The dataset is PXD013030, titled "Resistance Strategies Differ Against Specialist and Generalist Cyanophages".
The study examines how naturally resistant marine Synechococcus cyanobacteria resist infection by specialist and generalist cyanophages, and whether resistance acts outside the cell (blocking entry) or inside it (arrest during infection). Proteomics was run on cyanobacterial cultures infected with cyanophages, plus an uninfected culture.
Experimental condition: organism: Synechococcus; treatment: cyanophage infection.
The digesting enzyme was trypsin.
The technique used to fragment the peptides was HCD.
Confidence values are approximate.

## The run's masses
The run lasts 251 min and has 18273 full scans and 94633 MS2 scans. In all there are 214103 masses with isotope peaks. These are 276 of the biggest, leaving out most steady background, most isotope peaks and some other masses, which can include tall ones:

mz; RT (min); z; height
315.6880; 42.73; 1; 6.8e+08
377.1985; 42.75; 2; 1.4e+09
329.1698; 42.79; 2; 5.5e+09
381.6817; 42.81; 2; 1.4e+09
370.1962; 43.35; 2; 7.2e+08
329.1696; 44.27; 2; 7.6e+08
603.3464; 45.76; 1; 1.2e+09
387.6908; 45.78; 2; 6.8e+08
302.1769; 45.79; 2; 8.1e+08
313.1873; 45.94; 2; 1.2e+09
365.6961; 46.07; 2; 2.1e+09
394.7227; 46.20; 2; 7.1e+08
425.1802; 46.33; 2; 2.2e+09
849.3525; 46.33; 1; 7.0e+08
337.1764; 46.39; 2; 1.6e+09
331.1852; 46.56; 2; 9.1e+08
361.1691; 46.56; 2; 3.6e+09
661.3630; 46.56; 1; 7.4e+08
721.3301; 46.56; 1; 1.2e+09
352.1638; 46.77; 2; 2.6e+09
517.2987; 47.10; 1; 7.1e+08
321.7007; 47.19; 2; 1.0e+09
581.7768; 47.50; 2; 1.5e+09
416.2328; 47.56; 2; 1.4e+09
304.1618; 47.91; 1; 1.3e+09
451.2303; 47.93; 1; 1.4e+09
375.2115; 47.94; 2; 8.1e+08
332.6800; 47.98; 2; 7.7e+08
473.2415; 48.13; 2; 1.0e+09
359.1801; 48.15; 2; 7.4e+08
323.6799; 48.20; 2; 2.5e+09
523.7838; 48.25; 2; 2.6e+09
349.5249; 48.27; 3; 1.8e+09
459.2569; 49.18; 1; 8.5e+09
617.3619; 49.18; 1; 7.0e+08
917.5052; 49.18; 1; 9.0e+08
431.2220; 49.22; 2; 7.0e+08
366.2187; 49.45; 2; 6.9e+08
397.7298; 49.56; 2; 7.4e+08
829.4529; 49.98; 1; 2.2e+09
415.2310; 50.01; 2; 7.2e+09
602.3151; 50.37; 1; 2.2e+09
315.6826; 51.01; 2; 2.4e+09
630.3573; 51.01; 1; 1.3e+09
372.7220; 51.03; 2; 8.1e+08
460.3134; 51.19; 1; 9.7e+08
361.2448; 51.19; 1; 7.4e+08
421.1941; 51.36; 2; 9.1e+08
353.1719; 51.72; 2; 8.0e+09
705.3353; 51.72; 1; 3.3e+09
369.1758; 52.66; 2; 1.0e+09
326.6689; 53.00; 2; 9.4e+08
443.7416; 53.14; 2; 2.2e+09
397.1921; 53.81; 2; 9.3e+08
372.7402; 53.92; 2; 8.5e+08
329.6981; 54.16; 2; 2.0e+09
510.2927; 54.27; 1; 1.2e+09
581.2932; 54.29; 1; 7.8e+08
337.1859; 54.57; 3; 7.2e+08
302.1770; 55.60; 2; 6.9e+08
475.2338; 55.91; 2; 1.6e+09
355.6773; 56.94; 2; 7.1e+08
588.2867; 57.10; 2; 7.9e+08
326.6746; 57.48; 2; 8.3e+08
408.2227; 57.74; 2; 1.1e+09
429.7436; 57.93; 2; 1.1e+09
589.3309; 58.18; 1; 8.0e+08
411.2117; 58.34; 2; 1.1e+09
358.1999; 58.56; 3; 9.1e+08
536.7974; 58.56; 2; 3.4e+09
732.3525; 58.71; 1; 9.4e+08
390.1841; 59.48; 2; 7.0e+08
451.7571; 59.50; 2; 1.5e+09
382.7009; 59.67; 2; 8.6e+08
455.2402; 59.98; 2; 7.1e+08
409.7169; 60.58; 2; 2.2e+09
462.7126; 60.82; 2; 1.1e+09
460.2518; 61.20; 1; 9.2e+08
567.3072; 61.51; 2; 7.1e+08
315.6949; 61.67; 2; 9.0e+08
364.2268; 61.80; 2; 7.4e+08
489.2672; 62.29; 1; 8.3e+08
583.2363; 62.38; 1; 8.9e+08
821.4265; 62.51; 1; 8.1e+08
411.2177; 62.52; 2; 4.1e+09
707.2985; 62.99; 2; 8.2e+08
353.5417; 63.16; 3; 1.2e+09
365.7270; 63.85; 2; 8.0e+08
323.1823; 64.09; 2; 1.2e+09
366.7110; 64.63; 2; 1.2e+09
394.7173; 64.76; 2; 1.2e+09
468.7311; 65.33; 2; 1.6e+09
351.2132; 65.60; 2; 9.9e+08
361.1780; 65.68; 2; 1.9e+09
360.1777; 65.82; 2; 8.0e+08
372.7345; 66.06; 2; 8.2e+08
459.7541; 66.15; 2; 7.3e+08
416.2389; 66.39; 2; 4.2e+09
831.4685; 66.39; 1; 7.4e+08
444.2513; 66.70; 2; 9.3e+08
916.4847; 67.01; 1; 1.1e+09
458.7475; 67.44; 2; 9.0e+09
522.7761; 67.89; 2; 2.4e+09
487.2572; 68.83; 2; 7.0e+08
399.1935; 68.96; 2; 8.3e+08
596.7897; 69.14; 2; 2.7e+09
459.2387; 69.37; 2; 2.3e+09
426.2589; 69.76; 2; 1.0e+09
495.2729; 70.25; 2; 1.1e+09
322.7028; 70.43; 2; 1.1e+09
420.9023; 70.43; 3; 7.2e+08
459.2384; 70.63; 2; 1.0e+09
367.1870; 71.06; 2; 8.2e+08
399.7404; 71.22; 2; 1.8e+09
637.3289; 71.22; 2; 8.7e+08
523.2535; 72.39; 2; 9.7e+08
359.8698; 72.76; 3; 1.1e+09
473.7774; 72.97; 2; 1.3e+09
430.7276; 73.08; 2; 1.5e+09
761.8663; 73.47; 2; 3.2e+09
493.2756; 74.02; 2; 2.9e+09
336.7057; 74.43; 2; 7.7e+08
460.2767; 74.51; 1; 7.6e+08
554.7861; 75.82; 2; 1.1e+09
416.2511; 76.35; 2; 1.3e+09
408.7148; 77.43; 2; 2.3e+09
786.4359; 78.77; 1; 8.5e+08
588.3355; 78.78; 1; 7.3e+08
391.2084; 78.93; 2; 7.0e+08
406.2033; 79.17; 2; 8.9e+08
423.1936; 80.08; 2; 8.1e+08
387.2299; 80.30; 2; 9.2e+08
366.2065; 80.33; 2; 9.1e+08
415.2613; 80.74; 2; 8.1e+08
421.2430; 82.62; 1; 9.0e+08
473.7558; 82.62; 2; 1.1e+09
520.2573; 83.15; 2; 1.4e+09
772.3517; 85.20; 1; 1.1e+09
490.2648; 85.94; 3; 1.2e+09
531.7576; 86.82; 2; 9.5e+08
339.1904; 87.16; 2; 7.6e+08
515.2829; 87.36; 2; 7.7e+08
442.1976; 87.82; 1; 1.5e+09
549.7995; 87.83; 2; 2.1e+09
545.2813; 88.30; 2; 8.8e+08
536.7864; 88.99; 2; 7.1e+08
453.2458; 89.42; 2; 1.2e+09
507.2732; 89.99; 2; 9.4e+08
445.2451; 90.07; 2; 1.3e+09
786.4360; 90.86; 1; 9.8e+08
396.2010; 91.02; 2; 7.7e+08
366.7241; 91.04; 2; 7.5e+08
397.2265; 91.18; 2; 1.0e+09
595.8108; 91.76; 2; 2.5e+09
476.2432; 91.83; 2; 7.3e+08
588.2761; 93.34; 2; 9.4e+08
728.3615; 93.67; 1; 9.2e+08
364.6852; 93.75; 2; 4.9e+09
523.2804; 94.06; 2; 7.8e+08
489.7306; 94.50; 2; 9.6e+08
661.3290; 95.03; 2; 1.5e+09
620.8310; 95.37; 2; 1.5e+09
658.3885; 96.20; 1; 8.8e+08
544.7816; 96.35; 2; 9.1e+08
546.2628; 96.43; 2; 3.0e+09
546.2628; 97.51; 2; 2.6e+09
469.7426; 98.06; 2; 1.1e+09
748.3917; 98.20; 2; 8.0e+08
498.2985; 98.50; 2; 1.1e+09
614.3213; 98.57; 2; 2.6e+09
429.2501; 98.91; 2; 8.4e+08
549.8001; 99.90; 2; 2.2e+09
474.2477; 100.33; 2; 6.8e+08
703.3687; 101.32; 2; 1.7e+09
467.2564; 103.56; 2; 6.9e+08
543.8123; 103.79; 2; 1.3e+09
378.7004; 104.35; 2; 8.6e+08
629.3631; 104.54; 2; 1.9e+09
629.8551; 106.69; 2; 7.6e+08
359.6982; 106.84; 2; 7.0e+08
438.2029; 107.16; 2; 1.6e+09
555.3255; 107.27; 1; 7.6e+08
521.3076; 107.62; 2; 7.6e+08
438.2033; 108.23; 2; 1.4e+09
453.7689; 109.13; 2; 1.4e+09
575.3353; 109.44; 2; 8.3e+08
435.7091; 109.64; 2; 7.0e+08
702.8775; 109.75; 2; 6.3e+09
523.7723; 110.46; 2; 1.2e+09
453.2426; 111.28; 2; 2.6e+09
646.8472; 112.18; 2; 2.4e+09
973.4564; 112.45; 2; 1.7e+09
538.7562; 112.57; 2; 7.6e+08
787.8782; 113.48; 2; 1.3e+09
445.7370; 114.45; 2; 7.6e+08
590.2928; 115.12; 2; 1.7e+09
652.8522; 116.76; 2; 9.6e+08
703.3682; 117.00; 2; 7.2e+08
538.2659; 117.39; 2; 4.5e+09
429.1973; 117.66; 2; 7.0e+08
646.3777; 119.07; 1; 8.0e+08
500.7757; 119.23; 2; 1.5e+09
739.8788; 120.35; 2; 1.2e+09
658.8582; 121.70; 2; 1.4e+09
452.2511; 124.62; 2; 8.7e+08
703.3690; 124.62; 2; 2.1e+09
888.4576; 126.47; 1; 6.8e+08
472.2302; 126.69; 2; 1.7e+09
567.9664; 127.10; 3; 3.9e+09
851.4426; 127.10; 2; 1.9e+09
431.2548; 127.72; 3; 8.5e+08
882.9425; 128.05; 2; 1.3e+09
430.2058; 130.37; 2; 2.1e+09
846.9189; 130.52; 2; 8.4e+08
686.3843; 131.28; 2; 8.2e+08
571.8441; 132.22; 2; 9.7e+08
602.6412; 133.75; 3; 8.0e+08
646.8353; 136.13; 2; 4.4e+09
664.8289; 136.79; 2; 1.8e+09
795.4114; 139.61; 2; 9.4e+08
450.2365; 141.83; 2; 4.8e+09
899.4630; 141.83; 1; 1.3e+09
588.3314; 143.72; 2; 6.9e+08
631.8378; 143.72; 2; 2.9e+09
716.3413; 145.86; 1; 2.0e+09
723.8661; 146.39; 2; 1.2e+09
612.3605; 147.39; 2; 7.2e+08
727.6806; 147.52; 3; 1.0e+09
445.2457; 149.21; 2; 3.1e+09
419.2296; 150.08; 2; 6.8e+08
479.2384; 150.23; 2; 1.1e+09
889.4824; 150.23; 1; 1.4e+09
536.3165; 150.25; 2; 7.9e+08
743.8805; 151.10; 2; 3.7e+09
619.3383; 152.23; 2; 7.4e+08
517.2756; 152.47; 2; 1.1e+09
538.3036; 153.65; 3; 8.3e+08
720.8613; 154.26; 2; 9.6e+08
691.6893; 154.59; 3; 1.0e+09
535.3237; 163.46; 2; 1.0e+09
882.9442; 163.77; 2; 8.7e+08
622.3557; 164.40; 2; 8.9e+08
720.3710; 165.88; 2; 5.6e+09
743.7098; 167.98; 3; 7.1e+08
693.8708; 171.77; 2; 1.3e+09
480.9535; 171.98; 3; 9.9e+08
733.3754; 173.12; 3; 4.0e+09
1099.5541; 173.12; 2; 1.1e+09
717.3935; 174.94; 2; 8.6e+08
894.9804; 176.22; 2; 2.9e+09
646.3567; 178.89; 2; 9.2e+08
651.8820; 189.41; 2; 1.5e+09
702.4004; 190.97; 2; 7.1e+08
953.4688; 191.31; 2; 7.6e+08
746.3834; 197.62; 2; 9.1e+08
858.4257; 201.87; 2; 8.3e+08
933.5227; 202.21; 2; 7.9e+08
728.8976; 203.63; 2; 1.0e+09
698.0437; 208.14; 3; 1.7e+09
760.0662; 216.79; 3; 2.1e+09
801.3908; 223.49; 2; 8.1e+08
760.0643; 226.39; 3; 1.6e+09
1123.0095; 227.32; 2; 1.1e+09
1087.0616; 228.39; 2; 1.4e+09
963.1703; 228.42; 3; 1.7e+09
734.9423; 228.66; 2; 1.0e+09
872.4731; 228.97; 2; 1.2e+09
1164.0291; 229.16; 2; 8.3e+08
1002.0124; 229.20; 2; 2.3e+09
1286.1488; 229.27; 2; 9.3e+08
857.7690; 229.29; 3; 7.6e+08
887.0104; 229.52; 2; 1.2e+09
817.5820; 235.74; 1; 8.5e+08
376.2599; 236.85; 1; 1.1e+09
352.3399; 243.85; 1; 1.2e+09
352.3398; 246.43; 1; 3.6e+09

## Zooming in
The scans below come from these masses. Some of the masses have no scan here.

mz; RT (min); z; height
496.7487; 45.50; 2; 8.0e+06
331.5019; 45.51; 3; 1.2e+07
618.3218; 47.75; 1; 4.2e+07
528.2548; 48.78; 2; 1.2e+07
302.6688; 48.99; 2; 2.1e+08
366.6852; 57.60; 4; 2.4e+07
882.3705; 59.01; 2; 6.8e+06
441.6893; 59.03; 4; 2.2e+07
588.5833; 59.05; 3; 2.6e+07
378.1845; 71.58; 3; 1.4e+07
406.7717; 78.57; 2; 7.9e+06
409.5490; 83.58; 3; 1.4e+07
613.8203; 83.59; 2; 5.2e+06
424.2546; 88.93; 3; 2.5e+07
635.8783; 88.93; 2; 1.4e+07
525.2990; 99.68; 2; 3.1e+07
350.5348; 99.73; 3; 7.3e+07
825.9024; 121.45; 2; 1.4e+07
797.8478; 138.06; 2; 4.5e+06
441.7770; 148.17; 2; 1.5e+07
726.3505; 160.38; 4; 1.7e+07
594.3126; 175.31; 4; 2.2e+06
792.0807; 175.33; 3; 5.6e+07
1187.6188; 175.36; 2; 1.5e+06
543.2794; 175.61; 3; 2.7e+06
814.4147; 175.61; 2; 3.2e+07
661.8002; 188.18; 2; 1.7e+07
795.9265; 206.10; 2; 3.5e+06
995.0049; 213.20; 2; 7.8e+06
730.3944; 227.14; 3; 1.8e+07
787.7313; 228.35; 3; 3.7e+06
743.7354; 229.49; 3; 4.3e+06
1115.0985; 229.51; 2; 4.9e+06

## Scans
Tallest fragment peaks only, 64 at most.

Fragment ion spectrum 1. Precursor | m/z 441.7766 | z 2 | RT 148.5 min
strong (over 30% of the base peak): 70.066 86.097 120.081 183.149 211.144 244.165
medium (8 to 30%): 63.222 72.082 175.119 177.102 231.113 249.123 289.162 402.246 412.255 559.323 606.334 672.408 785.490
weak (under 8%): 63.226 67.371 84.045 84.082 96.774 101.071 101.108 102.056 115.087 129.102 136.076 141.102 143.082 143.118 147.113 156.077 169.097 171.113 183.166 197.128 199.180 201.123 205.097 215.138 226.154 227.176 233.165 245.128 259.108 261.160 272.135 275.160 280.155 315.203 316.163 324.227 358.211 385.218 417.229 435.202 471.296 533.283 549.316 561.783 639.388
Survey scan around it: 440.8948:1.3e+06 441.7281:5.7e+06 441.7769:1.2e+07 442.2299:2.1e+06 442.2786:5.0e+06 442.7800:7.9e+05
Ions assigned: P immonium (70.066), K-NH3 immonium (84.082), L/I immonium (86.097), K immonium (101.108), F immonium (120.081), y1-H2O (129.102), int(PA-CO) (141.102), y1 (147.113), int(PA) (169.097), a2 (183.149), int(LL-CO) (199.180), b2 (211.144), y2-H2O (226.154), int(LL) (227.176), int(LF-CO) (233.165), y2 (244.165), int(FP) (245.128), int(LF) (261.160), y3 (315.203), int(FPA) (316.163), b3 (324.227), int(LFP) (358.211), y4 (412.255), b4 (471.296), y5 (559.323), b6 (639.388), y6 (672.408), y7 (785.490)
Interpretation: PLLFPAPK (prob. 99%)

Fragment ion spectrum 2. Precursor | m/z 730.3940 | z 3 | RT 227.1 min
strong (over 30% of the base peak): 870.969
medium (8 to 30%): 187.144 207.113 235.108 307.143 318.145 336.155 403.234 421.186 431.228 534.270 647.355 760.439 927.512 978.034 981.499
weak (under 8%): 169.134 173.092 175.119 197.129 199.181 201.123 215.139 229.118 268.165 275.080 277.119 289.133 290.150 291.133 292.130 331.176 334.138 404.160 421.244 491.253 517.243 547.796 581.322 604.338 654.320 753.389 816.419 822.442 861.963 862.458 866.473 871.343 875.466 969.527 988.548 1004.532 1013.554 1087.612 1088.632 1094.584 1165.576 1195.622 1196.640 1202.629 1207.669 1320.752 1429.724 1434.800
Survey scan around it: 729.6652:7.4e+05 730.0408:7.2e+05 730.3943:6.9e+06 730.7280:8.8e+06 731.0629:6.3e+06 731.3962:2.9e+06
Ions assigned: int(AT) (173.092), int(TI-CO) (187.144), int(TI-H2O) (197.129), int(LD-CO) (201.123), a2 (207.113), int(TI) (215.139), int(LD) (229.118), b2 (235.108), int(IPG) (268.165), int(NC[Carbamidomethyl]) (275.080), y2-H2O (289.133), y2 (307.143), b3-H2O (318.145), b3 (336.155), y3-NH3 (404.160), y3 (421.186), b4-H2O (431.228), y4-NH3 (517.243), y4 (534.270), y5 (647.355), int(PGVRED) (654.320), y6 (760.439), y14++ (822.442), y15-H2O++ (861.963), y15-NH3++ (862.458), y15++ (870.969), y7 (875.466), y16++ (927.512), y17++ (978.034), y8 (988.548), y18++ (1013.554), y9 (1087.612), b13 (1429.724)
Interpretation: YATIPGVREDVLDILLNC[Carbamidomethyl]K (prob. 99%)

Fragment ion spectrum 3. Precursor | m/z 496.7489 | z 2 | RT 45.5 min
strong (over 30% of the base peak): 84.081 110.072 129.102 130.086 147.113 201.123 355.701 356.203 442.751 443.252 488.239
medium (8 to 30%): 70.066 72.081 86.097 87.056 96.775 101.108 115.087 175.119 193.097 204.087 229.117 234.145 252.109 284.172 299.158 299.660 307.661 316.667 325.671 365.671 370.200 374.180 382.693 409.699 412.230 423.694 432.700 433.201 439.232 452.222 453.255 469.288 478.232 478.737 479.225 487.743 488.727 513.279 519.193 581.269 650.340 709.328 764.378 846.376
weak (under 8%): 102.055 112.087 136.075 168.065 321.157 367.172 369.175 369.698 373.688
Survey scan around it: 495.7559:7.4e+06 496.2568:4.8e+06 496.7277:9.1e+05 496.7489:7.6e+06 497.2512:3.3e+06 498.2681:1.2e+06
Ions assigned: K-NH3 immonium (84.081), L/I immonium (86.097), N immonium (87.056), K immonium (101.108), H immonium (110.072), y1-H2O (129.102), y1-NH3 (130.086), y1 (147.113), a2 (201.123), b2 (229.117), int(NH) (252.109), y2 (284.172), y6-H2O++ (316.667), y6++ (325.671), int(HTGA) (367.172), y7-H2O++ (373.688), y7-NH3++ (374.180), y7++ (382.693), y4 (412.230), b8++ (423.694), y8++ (439.232), precursor-H2O++ (487.743), precursor-NH3++ (488.239), y5 (513.279), b5 (581.269), y6 (650.340), b7 (709.328), y7 (764.378), b8 (846.376)
Interpretation: DLNHTGAHK (prob. 99%)

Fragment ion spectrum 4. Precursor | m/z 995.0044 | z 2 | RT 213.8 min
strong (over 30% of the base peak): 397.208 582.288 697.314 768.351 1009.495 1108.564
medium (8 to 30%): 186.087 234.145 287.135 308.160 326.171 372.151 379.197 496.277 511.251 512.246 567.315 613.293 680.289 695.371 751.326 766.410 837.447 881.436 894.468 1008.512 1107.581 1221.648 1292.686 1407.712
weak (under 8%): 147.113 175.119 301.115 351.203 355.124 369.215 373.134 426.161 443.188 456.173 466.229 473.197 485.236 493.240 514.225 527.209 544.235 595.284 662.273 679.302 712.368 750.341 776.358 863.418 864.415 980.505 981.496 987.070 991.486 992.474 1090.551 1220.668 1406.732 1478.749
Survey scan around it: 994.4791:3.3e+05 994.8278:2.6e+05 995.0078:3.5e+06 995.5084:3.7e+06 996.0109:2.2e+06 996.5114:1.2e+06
Ions assigned: nothing assigned
Interpretation: no peptide assigned

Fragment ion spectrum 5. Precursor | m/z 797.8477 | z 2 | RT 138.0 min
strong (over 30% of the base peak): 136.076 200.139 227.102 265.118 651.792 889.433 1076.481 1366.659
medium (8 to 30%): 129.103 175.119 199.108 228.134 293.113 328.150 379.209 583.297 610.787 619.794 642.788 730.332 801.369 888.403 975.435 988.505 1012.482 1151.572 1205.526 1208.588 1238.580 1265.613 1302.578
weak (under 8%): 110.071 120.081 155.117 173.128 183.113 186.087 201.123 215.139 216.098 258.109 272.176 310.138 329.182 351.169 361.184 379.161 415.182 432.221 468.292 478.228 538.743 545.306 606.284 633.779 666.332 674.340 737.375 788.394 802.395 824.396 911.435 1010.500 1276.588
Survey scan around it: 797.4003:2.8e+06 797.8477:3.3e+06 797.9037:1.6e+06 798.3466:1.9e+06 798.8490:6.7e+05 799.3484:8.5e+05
Ions assigned: F immonium (120.081), Y immonium (136.076), y1 (175.119), int(EP-CO) (199.108), int(EP) (227.102), a2 (265.118), b2 (293.113), int(PET-H2O) (310.138), int(PET) (328.150), y3 (379.209), int(PETS) (415.182), y10++ (538.743), y5 (583.297), y12-CH4SO++ (619.794), y12-H2O++ (642.788), y12++ (651.792), y6-CH4SO (666.332), y6 (730.332), y7-CH4SO (737.375), y7 (801.369), y8 (888.403), y9-CH4SO (911.435), y9 (975.435), y10-CH4SO (1012.482), y10 (1076.481), y11 (1205.526), y12-CH4SO (1238.580), y12 (1302.578)
Interpretation: YEPETSSAM[Oxidation]GFGFR (prob. 99%)

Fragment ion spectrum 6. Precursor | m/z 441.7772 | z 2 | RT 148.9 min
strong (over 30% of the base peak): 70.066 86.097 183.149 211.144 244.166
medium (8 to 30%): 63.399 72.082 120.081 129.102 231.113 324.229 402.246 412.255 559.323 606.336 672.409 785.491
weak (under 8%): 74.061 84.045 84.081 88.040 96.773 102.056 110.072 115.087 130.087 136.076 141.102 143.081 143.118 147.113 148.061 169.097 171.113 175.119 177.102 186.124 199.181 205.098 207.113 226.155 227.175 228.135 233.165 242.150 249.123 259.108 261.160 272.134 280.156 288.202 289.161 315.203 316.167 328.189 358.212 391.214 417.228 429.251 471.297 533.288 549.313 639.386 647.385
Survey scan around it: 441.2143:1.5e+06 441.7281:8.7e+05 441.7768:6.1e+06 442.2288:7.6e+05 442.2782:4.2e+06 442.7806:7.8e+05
The same precursor as scan 1 and at about the same time. Shared peaks include that scan's b6, y1, y2, y3, y4, y5, y6 and y7.
Ions assigned: P immonium (70.066), K-NH3 immonium (84.081), L/I immonium (86.097), F immonium (120.081), y1-H2O (129.102), y1-NH3 (130.087), int(PA-CO) (141.102), y1 (147.113), int(PA) (169.097), a2 (183.149), int(LL-CO) (199.181), b2 (211.144), y2-H2O (226.155), int(LL) (227.175), int(LF-CO) (233.165), y2 (244.166), int(LF) (261.160), y3 (315.203), int(FPA) (316.167), b3 (324.229), int(LFP) (358.212), y4 (412.255), int(LFPA) (429.251), b4 (471.297), y5 (559.323), b6 (639.386), y6 (672.409), y7 (785.491)
Interpretation: PLLFPAPK (prob. 99%)

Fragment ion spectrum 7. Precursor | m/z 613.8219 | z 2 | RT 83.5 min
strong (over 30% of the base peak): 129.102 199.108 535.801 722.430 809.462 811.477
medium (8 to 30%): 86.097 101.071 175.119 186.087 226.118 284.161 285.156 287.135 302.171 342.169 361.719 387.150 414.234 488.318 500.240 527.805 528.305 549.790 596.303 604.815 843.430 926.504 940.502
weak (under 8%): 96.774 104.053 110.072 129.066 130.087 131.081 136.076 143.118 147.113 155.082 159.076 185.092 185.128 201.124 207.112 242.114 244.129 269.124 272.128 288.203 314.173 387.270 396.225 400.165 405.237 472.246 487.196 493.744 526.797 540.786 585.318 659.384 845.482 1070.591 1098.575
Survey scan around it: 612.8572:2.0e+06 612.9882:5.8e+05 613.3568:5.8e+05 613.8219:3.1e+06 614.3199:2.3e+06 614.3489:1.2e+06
Ions assigned: L/I immonium (86.097), a2 (101.071), M immonium (104.053), H immonium (110.072), b2 (129.066), y1 (175.119), b3 (186.087), b4-H2O (269.124), b4 (287.135), y2 (288.203), y6++ (361.719), y3 (387.270), b5-H2O (400.165), y7++ (405.237), b6-H2O (487.196), y4 (488.318), y10-H2O++ (540.786), y10++ (549.790), precursor-H2O++ (604.815), y6 (722.430), y7 (809.462), y8 (940.502), y10 (1098.575)
Interpretation: GAGTMSPHTVLR (prob. 99%)

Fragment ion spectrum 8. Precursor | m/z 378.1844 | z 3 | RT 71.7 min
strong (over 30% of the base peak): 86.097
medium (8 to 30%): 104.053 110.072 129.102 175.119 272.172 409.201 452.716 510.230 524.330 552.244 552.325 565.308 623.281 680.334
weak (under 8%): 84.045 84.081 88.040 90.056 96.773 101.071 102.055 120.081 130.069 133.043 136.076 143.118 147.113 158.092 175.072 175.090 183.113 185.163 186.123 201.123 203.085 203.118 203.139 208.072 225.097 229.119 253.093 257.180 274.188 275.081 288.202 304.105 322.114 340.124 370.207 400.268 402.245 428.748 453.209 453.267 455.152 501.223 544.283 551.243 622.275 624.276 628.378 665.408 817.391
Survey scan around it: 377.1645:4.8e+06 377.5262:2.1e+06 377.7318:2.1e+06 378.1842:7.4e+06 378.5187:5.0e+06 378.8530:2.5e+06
Ions assigned: Q-NH3 immonium (84.045), L/I immonium (86.097), D immonium (88.040), Q immonium (101.071), H immonium (110.072), Y immonium (136.076), y1-NH3 (158.092), y1 (175.119), a2 (201.123), int(SH) (225.097), b2 (229.119), int(HD) (253.093), y2 (274.188), int(DSH-H2O) (322.114), int(DSH) (340.124), y3 (402.245), y6++ (409.201), y7++ (452.716), b4 (453.209), int(DSHD) (455.152), y8-H2O++ (501.223), y8++ (510.230), y4 (565.308), y5 (680.334), y6 (817.391)
Interpretation: IDSHDYQVR (prob. 99%)

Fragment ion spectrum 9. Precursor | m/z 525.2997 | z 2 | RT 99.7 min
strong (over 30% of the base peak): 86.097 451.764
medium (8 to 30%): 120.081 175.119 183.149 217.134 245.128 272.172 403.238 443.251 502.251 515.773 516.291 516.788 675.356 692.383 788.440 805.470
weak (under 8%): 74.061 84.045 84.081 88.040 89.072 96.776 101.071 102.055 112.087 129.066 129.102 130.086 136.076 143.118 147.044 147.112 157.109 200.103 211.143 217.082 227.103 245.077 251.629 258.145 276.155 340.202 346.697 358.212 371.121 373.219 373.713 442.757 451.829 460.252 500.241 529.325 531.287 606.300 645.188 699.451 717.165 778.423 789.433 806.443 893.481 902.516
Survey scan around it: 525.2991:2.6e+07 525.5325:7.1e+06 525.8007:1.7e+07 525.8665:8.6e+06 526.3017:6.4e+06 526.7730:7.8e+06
Ions assigned: T immonium (74.061), L/I immonium (86.097), R-NH3 immonium (112.087), F immonium (120.081), Y immonium (136.076), y1-H2O (157.109), y1 (175.119), int(PI-CO) (183.149), int(PI) (211.143), a2 (217.134), b2 (245.128), y2 (272.172), b3-H2O (340.202), y5++ (346.697), b3 (358.212), y6++ (403.238), y7-H2O++ (442.757), y7-NH3++ (443.251), y7++ (451.764), precursor-H2O++ (516.291), precursor-NH3++ (516.788), y4 (529.325), y5-NH3 (675.356), y5 (692.383), b6 (778.423), y6-NH3 (788.440), y6 (805.470), y7 (902.516)
Interpretation: FPIYTRPR (prob. 99%)

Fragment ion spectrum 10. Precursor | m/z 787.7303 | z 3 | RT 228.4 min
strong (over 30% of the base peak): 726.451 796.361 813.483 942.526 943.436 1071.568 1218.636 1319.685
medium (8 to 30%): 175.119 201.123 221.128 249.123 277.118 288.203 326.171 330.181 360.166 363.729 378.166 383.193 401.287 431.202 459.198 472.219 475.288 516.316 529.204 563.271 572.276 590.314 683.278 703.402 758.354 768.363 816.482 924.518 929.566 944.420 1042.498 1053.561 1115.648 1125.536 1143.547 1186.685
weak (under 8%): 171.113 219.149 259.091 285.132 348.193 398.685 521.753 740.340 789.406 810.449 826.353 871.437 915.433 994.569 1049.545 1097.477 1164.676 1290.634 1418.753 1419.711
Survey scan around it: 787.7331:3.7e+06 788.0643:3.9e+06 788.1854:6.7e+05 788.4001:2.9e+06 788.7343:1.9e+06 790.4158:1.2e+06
Ions assigned: int(GI) (171.113), y1 (175.119), int(VT) (201.123), int(TF-CO) (221.128), int(TF) (249.123), int(EE) (259.091), int(FE) (277.118), b2 (285.132), y2 (288.203), int(PLD) (326.171), int(FVT-H2O) (330.181), int(FVT) (348.193), y6++ (363.729), int(TFE) (378.166), b7++ (398.685), y3 (401.287), b8++ (472.219), y4 (516.316), b9++ (521.753), b4 (529.204), b10-H2O++ (563.271), b10++ (572.276), b6 (683.278), y6 (726.451), a7 (768.363), b7 (796.361), y7 (813.483), a8 (915.433), y8-H2O (924.518), y8 (942.526), b8 (943.436), b9 (1042.498), y9-H2O (1053.561), y9 (1071.568), b10-H2O (1125.536), b10 (1143.547), y10 (1218.636), y11 (1319.685), y12 (1418.753)
Interpretation: HFDEPGIFVTFEESPLDILR (prob. 99%)

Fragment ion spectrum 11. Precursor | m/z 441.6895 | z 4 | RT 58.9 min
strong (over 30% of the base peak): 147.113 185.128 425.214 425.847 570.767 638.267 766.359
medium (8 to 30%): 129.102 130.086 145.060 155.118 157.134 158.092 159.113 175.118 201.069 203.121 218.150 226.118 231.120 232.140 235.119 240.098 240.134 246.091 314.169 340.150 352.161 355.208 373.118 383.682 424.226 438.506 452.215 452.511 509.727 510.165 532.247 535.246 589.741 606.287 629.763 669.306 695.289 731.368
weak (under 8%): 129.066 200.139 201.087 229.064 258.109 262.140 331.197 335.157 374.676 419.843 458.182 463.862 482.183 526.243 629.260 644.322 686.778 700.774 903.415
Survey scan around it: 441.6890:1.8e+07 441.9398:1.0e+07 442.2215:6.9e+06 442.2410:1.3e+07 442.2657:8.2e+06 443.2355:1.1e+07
Ions assigned: b2 (145.060), y1-NH3 (158.092), y1 (175.118), b3-H2O (226.118), y2 (232.140), int(HP) (235.119), int(MN) (246.091), y7++ (335.157), y10+++ (340.150), int(PC[Carbamidomethyl]D) (373.118), y8-H2O++ (374.676), y8++ (383.682), y12+++ (425.847), y9++ (452.215), y13+++ (463.862), y10++ (509.727), y6 (532.247), y11++ (589.741), y12-H2O++ (629.260), y12-H2O++ isotope (629.763), y12++ (638.267), y7 (669.306), y13-NH3++ (686.778), y13++ (695.289), y8 (766.359), y9 (903.415)
Interpretation: GSVMNPC[Carbamidomethyl]DHPHGGGEGR (prob. 99%)

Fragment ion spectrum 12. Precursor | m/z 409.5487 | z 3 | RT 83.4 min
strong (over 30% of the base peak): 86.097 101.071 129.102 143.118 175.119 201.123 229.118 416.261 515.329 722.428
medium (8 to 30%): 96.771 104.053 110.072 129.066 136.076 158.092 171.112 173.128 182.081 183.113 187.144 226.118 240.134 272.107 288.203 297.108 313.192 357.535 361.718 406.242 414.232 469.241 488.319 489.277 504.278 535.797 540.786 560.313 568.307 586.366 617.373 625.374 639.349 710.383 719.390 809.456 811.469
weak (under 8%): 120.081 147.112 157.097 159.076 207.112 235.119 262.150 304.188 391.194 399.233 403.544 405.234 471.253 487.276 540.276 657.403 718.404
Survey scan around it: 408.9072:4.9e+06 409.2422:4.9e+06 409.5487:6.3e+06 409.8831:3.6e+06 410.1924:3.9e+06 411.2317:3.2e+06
The same neutral mass as scan 7, at another charge and at about the same time. Shared peaks include that scan's b2, y1, y2, y4, y6, y6++, y7 and y7++.
Ions assigned: L/I immonium (86.097), a2 (101.071), M immonium (104.053), H immonium (110.072), b2 (129.066), a3 (158.092), y1 (175.119), y2 (288.203), y5-H2O++ (304.188), y5++ (313.192), y6++ (361.718), precursor-H2O+++ (403.544), y7++ (405.234), y4 (488.319), y10-H2O++ (540.786), y5 (625.374), y6 (722.428), y7 (809.456)
Interpretation: GAGTMSPHTVLR (prob. 99%)

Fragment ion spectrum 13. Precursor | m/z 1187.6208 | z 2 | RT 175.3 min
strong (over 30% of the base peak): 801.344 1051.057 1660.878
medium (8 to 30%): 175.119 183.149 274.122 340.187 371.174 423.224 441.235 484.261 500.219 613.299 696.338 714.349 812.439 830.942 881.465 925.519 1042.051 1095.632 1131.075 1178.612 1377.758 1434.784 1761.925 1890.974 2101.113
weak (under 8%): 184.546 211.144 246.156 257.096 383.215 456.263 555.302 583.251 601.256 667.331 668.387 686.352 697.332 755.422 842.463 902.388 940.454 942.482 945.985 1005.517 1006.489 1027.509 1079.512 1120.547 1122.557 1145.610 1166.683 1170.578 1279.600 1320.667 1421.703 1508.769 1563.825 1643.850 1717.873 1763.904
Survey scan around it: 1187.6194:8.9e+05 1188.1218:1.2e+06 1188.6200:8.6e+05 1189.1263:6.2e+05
Ions assigned: y1 (175.119), int(PI-CO) (183.149), int(PI) (211.144), y2 (246.156), b2 (274.122), int(PIE) (340.187), b3 (371.174), y3 (383.215), int(PIET) (441.235), a4 (456.263), b4 (484.261), int(C[Carbamidomethyl]PIE) (500.219), y5 (555.302), b5 (613.299), int(PIETPE) (667.331), y6 (668.387), a6 (686.352), b6-H2O (696.338), b6 (714.349), y7 (755.422), y8 (812.439), y17++ (830.942), y18++ (881.465), y9 (925.519), b8 (940.454), y19++ (945.985), y21-H2O++ (1042.051), y21++ (1051.057), y11 (1095.632), y22-NH3++ (1122.557), y22++ (1131.075), precursor-H2O++ (1178.612), b12 (1279.600), y14 (1377.758), y15 (1434.784), y16 (1563.825), y17-NH3 (1643.850), y17 (1660.878), y18 (1761.925), b19 (1890.974), y21 (2101.113)
Interpretation: IC[Carbamidomethyl]PIETPEGPNAGLIGSLATHAR (prob. 99%)

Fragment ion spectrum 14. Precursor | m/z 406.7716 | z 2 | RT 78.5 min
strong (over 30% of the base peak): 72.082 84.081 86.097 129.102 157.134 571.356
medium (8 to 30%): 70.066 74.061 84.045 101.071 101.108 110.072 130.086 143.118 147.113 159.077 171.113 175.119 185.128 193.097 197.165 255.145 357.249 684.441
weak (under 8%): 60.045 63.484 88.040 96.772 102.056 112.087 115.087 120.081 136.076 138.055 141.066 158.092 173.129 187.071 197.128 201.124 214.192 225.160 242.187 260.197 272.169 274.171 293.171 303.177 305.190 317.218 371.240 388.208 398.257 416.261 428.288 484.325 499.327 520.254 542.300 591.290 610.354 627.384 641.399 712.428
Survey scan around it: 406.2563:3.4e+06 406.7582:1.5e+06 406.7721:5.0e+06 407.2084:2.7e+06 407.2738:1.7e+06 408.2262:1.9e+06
Ions assigned: S immonium (60.045), P immonium (70.066), V immonium (72.082), K-NH3 immonium (84.081), L/I immonium (86.097), a1 (101.108), R-NH3 immonium (112.087), y1-NH3 (158.092), y1 (175.119), a2 (214.192), b2-NH3 (225.160), b2 (242.187), y2-NH3 (255.145), y2 (272.169), y3 (371.240), precursor-NH3++ (398.257), y4 (484.325), y5 (571.356), y6 (684.441)
Interpretation: KISIVPR (prob. 99%)

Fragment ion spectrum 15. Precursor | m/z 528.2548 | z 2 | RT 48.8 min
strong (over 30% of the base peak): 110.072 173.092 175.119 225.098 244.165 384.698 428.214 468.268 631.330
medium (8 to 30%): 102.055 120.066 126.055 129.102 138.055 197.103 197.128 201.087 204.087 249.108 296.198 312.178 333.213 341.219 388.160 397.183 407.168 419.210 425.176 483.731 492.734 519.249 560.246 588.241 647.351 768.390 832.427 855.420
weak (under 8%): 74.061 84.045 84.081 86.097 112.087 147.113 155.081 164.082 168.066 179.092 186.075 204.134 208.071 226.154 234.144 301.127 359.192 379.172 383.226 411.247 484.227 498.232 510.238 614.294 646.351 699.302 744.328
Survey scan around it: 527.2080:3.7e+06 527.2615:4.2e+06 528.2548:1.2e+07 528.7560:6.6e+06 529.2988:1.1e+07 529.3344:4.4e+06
Ions assigned: E-H2O immonium (84.045), E immonium (102.055), H immonium (110.072), R-NH3 immonium (112.087), a2 (173.092), y1 (175.119), int(SH-CO) (197.103), b2 (201.087), b4-H2O++ (204.087), int(SH) (225.098), int(HY) (301.127), y2 (312.178), y6++ (384.698), int(SHY) (388.160), a4 (397.183), b4-H2O (407.168), y3 (411.247), y7-H2O++ (419.210), b4 (425.176), y7++ (428.214), y4 (468.268), y8-H2O++ (483.731), y8-NH3++ (484.227), y8++ (492.734), precursor-H2O++ (519.249), a5 (560.246), b5 (588.241), y5 (631.330), b7 (744.328), y6 (768.390), y7 (855.420)
Interpretation: AESHYGVHR (prob. 99%)

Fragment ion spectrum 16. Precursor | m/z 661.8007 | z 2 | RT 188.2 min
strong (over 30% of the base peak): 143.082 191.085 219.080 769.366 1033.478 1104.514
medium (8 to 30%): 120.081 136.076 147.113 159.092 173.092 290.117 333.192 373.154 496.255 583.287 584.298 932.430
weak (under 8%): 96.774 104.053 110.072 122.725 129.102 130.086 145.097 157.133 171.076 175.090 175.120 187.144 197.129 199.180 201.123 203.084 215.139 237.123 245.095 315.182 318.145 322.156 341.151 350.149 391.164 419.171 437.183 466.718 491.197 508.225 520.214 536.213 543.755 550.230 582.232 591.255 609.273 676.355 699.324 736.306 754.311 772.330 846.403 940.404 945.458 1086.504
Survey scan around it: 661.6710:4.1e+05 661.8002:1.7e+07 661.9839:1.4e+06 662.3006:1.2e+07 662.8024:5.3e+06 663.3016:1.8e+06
Ions assigned: M immonium (104.053), y1-H2O (129.102), y1-NH3 (130.086), Y immonium (136.076), int(AT-CO) (145.097), y1 (147.113), W immonium (159.092), int(AT) (173.092), int(MA-CO) (175.090), a2 (191.085), int(MA) (203.084), b2 (219.080), b3 (290.117), y2-H2O (315.182), int(YW-CO) (322.156), y2 (333.192), int(YW) (350.149), b4-H2O (373.154), b4 (391.164), int(YWS-H2O) (419.171), int(YWS) (437.183), y6++ (466.718), y3 (496.255), b5-H2O (536.213), y8-H2O++ (543.755), y4 (583.287), y9-H2O++ (609.273), y5 (769.366), y6 (932.430), y7 (1033.478), y8-H2O (1086.504), y8 (1104.514)
Interpretation: SMATYWSYWK (prob. 99%)

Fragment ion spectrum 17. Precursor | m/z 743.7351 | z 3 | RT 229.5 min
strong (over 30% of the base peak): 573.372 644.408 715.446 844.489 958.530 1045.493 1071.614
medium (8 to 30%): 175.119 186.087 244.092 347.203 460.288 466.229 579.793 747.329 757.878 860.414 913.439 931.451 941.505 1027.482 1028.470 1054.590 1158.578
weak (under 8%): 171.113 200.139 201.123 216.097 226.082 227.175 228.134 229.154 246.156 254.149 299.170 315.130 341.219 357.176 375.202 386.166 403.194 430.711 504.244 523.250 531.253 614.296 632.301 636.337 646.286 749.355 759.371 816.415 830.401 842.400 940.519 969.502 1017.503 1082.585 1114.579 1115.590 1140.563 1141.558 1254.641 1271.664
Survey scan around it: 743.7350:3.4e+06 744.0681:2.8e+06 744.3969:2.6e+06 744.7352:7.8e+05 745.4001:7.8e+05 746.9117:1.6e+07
Ions assigned: a2 (171.113), y1 (175.119), int(AN) (186.087), int(NE-CO) (216.097), int(NE-H2O) (226.082), int(LL) (227.175), a3 (228.134), int(NE) (244.092), y2 (246.156), int(LAN) (299.170), int(NEA) (315.130), int(NLL) (341.219), y3 (347.203), int(LNE) (357.176), a4 (375.202), int(NEAA) (386.166), b4 (403.194), y4 (460.288), b5 (504.244), int(PGFTGA) (531.253), y5 (573.372), b7-H2O (614.296), b7 (632.301), y6 (644.408), y7 (715.446), b8 (747.329), b9-H2O (842.400), y8 (844.489), b9 (860.414), b10-H2O (913.439), b10 (931.451), y9-H2O (940.519), y9-NH3 (941.505), y9 (958.530), a11 (1017.503), b11-H2O (1027.482), b11-NH3 (1028.470), b11 (1045.493), y10-NH3 (1054.590), y10 (1071.614), b12-H2O (1140.563), b12-NH3 (1141.558), b12 (1158.578), b13-NH3 (1254.641), b13 (1271.664)
Interpretation: TPGFTGADLANLLNEAAILTAR (prob. 95%)

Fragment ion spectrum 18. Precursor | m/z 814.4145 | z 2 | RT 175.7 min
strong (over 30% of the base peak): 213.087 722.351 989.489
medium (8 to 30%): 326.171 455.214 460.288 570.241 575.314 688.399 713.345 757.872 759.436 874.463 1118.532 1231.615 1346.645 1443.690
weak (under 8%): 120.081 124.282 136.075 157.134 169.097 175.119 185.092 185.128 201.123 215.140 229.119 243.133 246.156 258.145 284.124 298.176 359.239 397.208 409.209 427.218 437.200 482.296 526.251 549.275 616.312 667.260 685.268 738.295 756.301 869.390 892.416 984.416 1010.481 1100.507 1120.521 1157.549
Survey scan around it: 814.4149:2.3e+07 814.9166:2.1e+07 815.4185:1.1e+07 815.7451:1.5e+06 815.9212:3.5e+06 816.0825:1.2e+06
Ions assigned: a2 (157.134), int(AP) (169.097), y1 (175.119), int(PD-CO) (185.092), b2 (185.128), int(DL-CO) (201.123), int(PD) (213.087), int(TI) (215.140), int(DL) (229.119), int(LE) (243.133), y2 (246.156), int(APD) (284.124), int(PDL) (326.171), y3 (359.239), b4 (397.208), int(PDLE) (455.214), y4 (460.288), int(PDLED) (570.241), y5 (575.314), y11++ (616.312), int(PDLEDD) (685.268), y6 (688.399), y13-H2O++ (713.345), y13++ (722.351), y14++ (757.872), y7 (759.436), b8 (869.390), y8 (874.463), y9 (989.489), y10 (1118.532), y11 (1231.615), y12 (1346.645), y13 (1443.690)
Interpretation: IAPDLEDDAIDTIAR (prob. 99%)

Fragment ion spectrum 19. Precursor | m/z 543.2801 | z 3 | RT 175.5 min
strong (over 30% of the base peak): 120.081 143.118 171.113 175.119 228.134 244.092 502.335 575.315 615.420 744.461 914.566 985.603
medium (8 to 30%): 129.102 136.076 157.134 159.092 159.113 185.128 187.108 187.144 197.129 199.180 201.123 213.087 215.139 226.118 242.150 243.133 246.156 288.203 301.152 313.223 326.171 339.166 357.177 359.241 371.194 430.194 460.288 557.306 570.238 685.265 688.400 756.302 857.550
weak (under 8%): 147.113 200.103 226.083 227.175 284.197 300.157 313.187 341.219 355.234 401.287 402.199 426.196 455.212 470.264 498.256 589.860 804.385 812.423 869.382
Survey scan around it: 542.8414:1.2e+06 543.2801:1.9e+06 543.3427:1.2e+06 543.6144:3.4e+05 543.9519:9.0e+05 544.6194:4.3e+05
Same neutral mass as scan 18, at another charge and at about the same time. Recurring here: scan 18's b2, b8, y1, y2, y3, y4, y5 and y6.
Ions assigned: a2 (157.134), y1 (175.119), b2 (185.128), y2 (246.156), y3 (359.241), y4 (460.288), y5-H2O (557.306), y5 (575.315), y6 (688.400), b8 (869.382)
Interpretation: IAPDLEDDAIDTIAR (prob. 99%)

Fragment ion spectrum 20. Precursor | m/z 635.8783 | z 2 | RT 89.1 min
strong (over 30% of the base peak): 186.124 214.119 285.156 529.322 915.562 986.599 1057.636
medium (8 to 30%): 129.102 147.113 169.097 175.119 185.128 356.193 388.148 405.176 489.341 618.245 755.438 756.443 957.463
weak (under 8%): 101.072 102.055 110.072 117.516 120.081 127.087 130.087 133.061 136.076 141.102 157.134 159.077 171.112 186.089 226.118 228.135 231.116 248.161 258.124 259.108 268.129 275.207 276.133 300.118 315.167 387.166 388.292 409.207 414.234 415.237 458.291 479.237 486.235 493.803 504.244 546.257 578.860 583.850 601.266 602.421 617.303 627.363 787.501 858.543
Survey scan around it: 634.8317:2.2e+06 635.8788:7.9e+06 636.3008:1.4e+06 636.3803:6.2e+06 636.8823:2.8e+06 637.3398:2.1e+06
Ions assigned: y1-H2O (129.102), y1-NH3 (130.087), y1 (147.113), int(AI-CO) (157.134), int(VA) (171.112), int(AI) (185.128), int(AN) (186.089), a2 (186.124), b2 (214.119), b3-NH3 (268.129), y2 (275.207), b3 (285.156), b4 (356.193), y3 (388.292), y4 (489.341), y10++ (493.803), y11++ (529.322), y12++ (578.860), y5 (602.421), precursor-NH3++ (627.363), y7 (787.501), y8 (858.543), y9 (915.562), y10 (986.599), y11 (1057.636)
Interpretation: NVAAGANAITLKK (prob. 99%)

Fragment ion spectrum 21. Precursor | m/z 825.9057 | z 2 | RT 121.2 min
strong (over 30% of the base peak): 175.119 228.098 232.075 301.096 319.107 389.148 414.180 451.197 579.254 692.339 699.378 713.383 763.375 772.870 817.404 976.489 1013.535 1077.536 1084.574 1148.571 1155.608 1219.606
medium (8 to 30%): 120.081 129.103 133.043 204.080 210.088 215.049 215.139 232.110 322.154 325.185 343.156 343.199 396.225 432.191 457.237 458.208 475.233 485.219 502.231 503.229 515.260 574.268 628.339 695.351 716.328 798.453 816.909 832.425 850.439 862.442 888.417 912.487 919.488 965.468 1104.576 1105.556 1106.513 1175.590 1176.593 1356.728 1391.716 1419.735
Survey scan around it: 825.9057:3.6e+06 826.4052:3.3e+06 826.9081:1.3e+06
Ions assigned: C(cam) immonium (133.043), y1 (175.119), a2 (204.080), b2 (232.075), b3-H2O (301.096), b3 (319.107), y2 (322.154), int(SLAA) (343.199), b4-H2O (414.180), b4 (432.191), y3 (451.197), a5 (475.233), b5-H2O (485.219), b5 (503.229), y4-CH4SO (515.260), b6 (574.268), y4 (579.254), y5-CH4SO (628.339), y5 (692.339), y6-CH4SO (699.378), y6 (763.375), y7 (862.442), b9 (888.417), y8-CH4SO (912.487), y8 (976.489), y9-CH4SO (1013.535), y9 (1077.536), y10-CH4SO (1084.574), y10 (1148.571), y11-CH4SO (1155.608), y11 (1219.606), y13 (1419.735)
Interpretation: AC[Carbamidomethyl]SLAATNVALQEM[Oxidation]R (prob. 99%)

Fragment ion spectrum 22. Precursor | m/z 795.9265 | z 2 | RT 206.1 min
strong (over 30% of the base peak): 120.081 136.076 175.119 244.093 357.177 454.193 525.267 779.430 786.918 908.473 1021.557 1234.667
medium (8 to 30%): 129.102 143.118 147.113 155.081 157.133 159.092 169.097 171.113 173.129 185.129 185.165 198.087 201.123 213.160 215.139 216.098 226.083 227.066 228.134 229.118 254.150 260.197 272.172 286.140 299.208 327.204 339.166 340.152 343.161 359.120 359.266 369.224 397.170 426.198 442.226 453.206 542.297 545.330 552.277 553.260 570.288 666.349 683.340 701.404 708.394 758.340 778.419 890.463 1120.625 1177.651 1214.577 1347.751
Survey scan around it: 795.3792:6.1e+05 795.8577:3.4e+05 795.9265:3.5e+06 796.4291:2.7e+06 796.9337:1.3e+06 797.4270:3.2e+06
Ions assigned: nothing assigned
Interpretation: no reliable match

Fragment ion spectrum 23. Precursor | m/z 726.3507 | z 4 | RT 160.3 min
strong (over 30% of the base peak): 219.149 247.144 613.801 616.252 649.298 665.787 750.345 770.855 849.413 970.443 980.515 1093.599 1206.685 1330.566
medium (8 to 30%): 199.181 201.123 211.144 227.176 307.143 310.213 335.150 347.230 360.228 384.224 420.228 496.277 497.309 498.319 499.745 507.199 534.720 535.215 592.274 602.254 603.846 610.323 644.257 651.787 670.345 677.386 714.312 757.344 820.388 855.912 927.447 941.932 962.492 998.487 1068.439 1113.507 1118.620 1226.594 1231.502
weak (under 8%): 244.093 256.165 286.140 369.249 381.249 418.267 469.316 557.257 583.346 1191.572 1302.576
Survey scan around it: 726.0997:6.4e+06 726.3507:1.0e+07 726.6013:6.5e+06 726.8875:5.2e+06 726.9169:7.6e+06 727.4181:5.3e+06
Ions assigned: nothing assigned
Interpretation: unassigned

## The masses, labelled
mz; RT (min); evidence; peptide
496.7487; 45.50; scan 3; DLNHTGAHK
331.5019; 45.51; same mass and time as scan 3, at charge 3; DLNHTGAHK
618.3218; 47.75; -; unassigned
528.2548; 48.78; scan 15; AESHYGVHR
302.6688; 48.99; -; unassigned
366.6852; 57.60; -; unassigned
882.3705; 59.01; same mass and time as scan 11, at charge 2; GSVMNPC[Carbamidomethyl]DHPHGGGEGR
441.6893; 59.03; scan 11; GSVMNPC[Carbamidomethyl]DHPHGGGEGR
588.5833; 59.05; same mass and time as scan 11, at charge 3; GSVMNPC[Carbamidomethyl]DHPHGGGEGR
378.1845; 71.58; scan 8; IDSHDYQVR
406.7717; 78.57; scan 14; KISIVPR
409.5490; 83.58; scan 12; GAGTMSPHTVLR
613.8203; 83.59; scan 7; GAGTMSPHTVLR
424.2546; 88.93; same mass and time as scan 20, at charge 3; NVAAGANAITLKK
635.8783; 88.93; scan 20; NVAAGANAITLKK
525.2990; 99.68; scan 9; FPIYTRPR
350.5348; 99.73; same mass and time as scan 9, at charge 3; FPIYTRPR
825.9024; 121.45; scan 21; AC[Carbamidomethyl]SLAATNVALQEM[Oxidation]R
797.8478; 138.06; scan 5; YEPETSSAM[Oxidation]GFGFR
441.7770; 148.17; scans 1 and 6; PLLFPAPK
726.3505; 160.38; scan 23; unassigned
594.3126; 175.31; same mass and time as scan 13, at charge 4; IC[Carbamidomethyl]PIETPEGPNAGLIGSLATHAR
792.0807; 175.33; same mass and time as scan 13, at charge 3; IC[Carbamidomethyl]PIETPEGPNAGLIGSLATHAR
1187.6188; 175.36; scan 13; IC[Carbamidomethyl]PIETPEGPNAGLIGSLATHAR
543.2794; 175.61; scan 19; IAPDLEDDAIDTIAR
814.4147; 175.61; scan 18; IAPDLEDDAIDTIAR
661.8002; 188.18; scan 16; SMATYWSYWK
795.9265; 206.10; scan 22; unassigned
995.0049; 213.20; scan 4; unassigned
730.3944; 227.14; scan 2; YATIPGVREDVLDILLNC[Carbamidomethyl]K
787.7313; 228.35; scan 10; HFDEPGIFVTFEESPLDILR
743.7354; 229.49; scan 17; TPGFTGADLANLLNEAAILTAR
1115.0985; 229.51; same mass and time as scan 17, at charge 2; TPGFTGADLANLLNEAAILTAR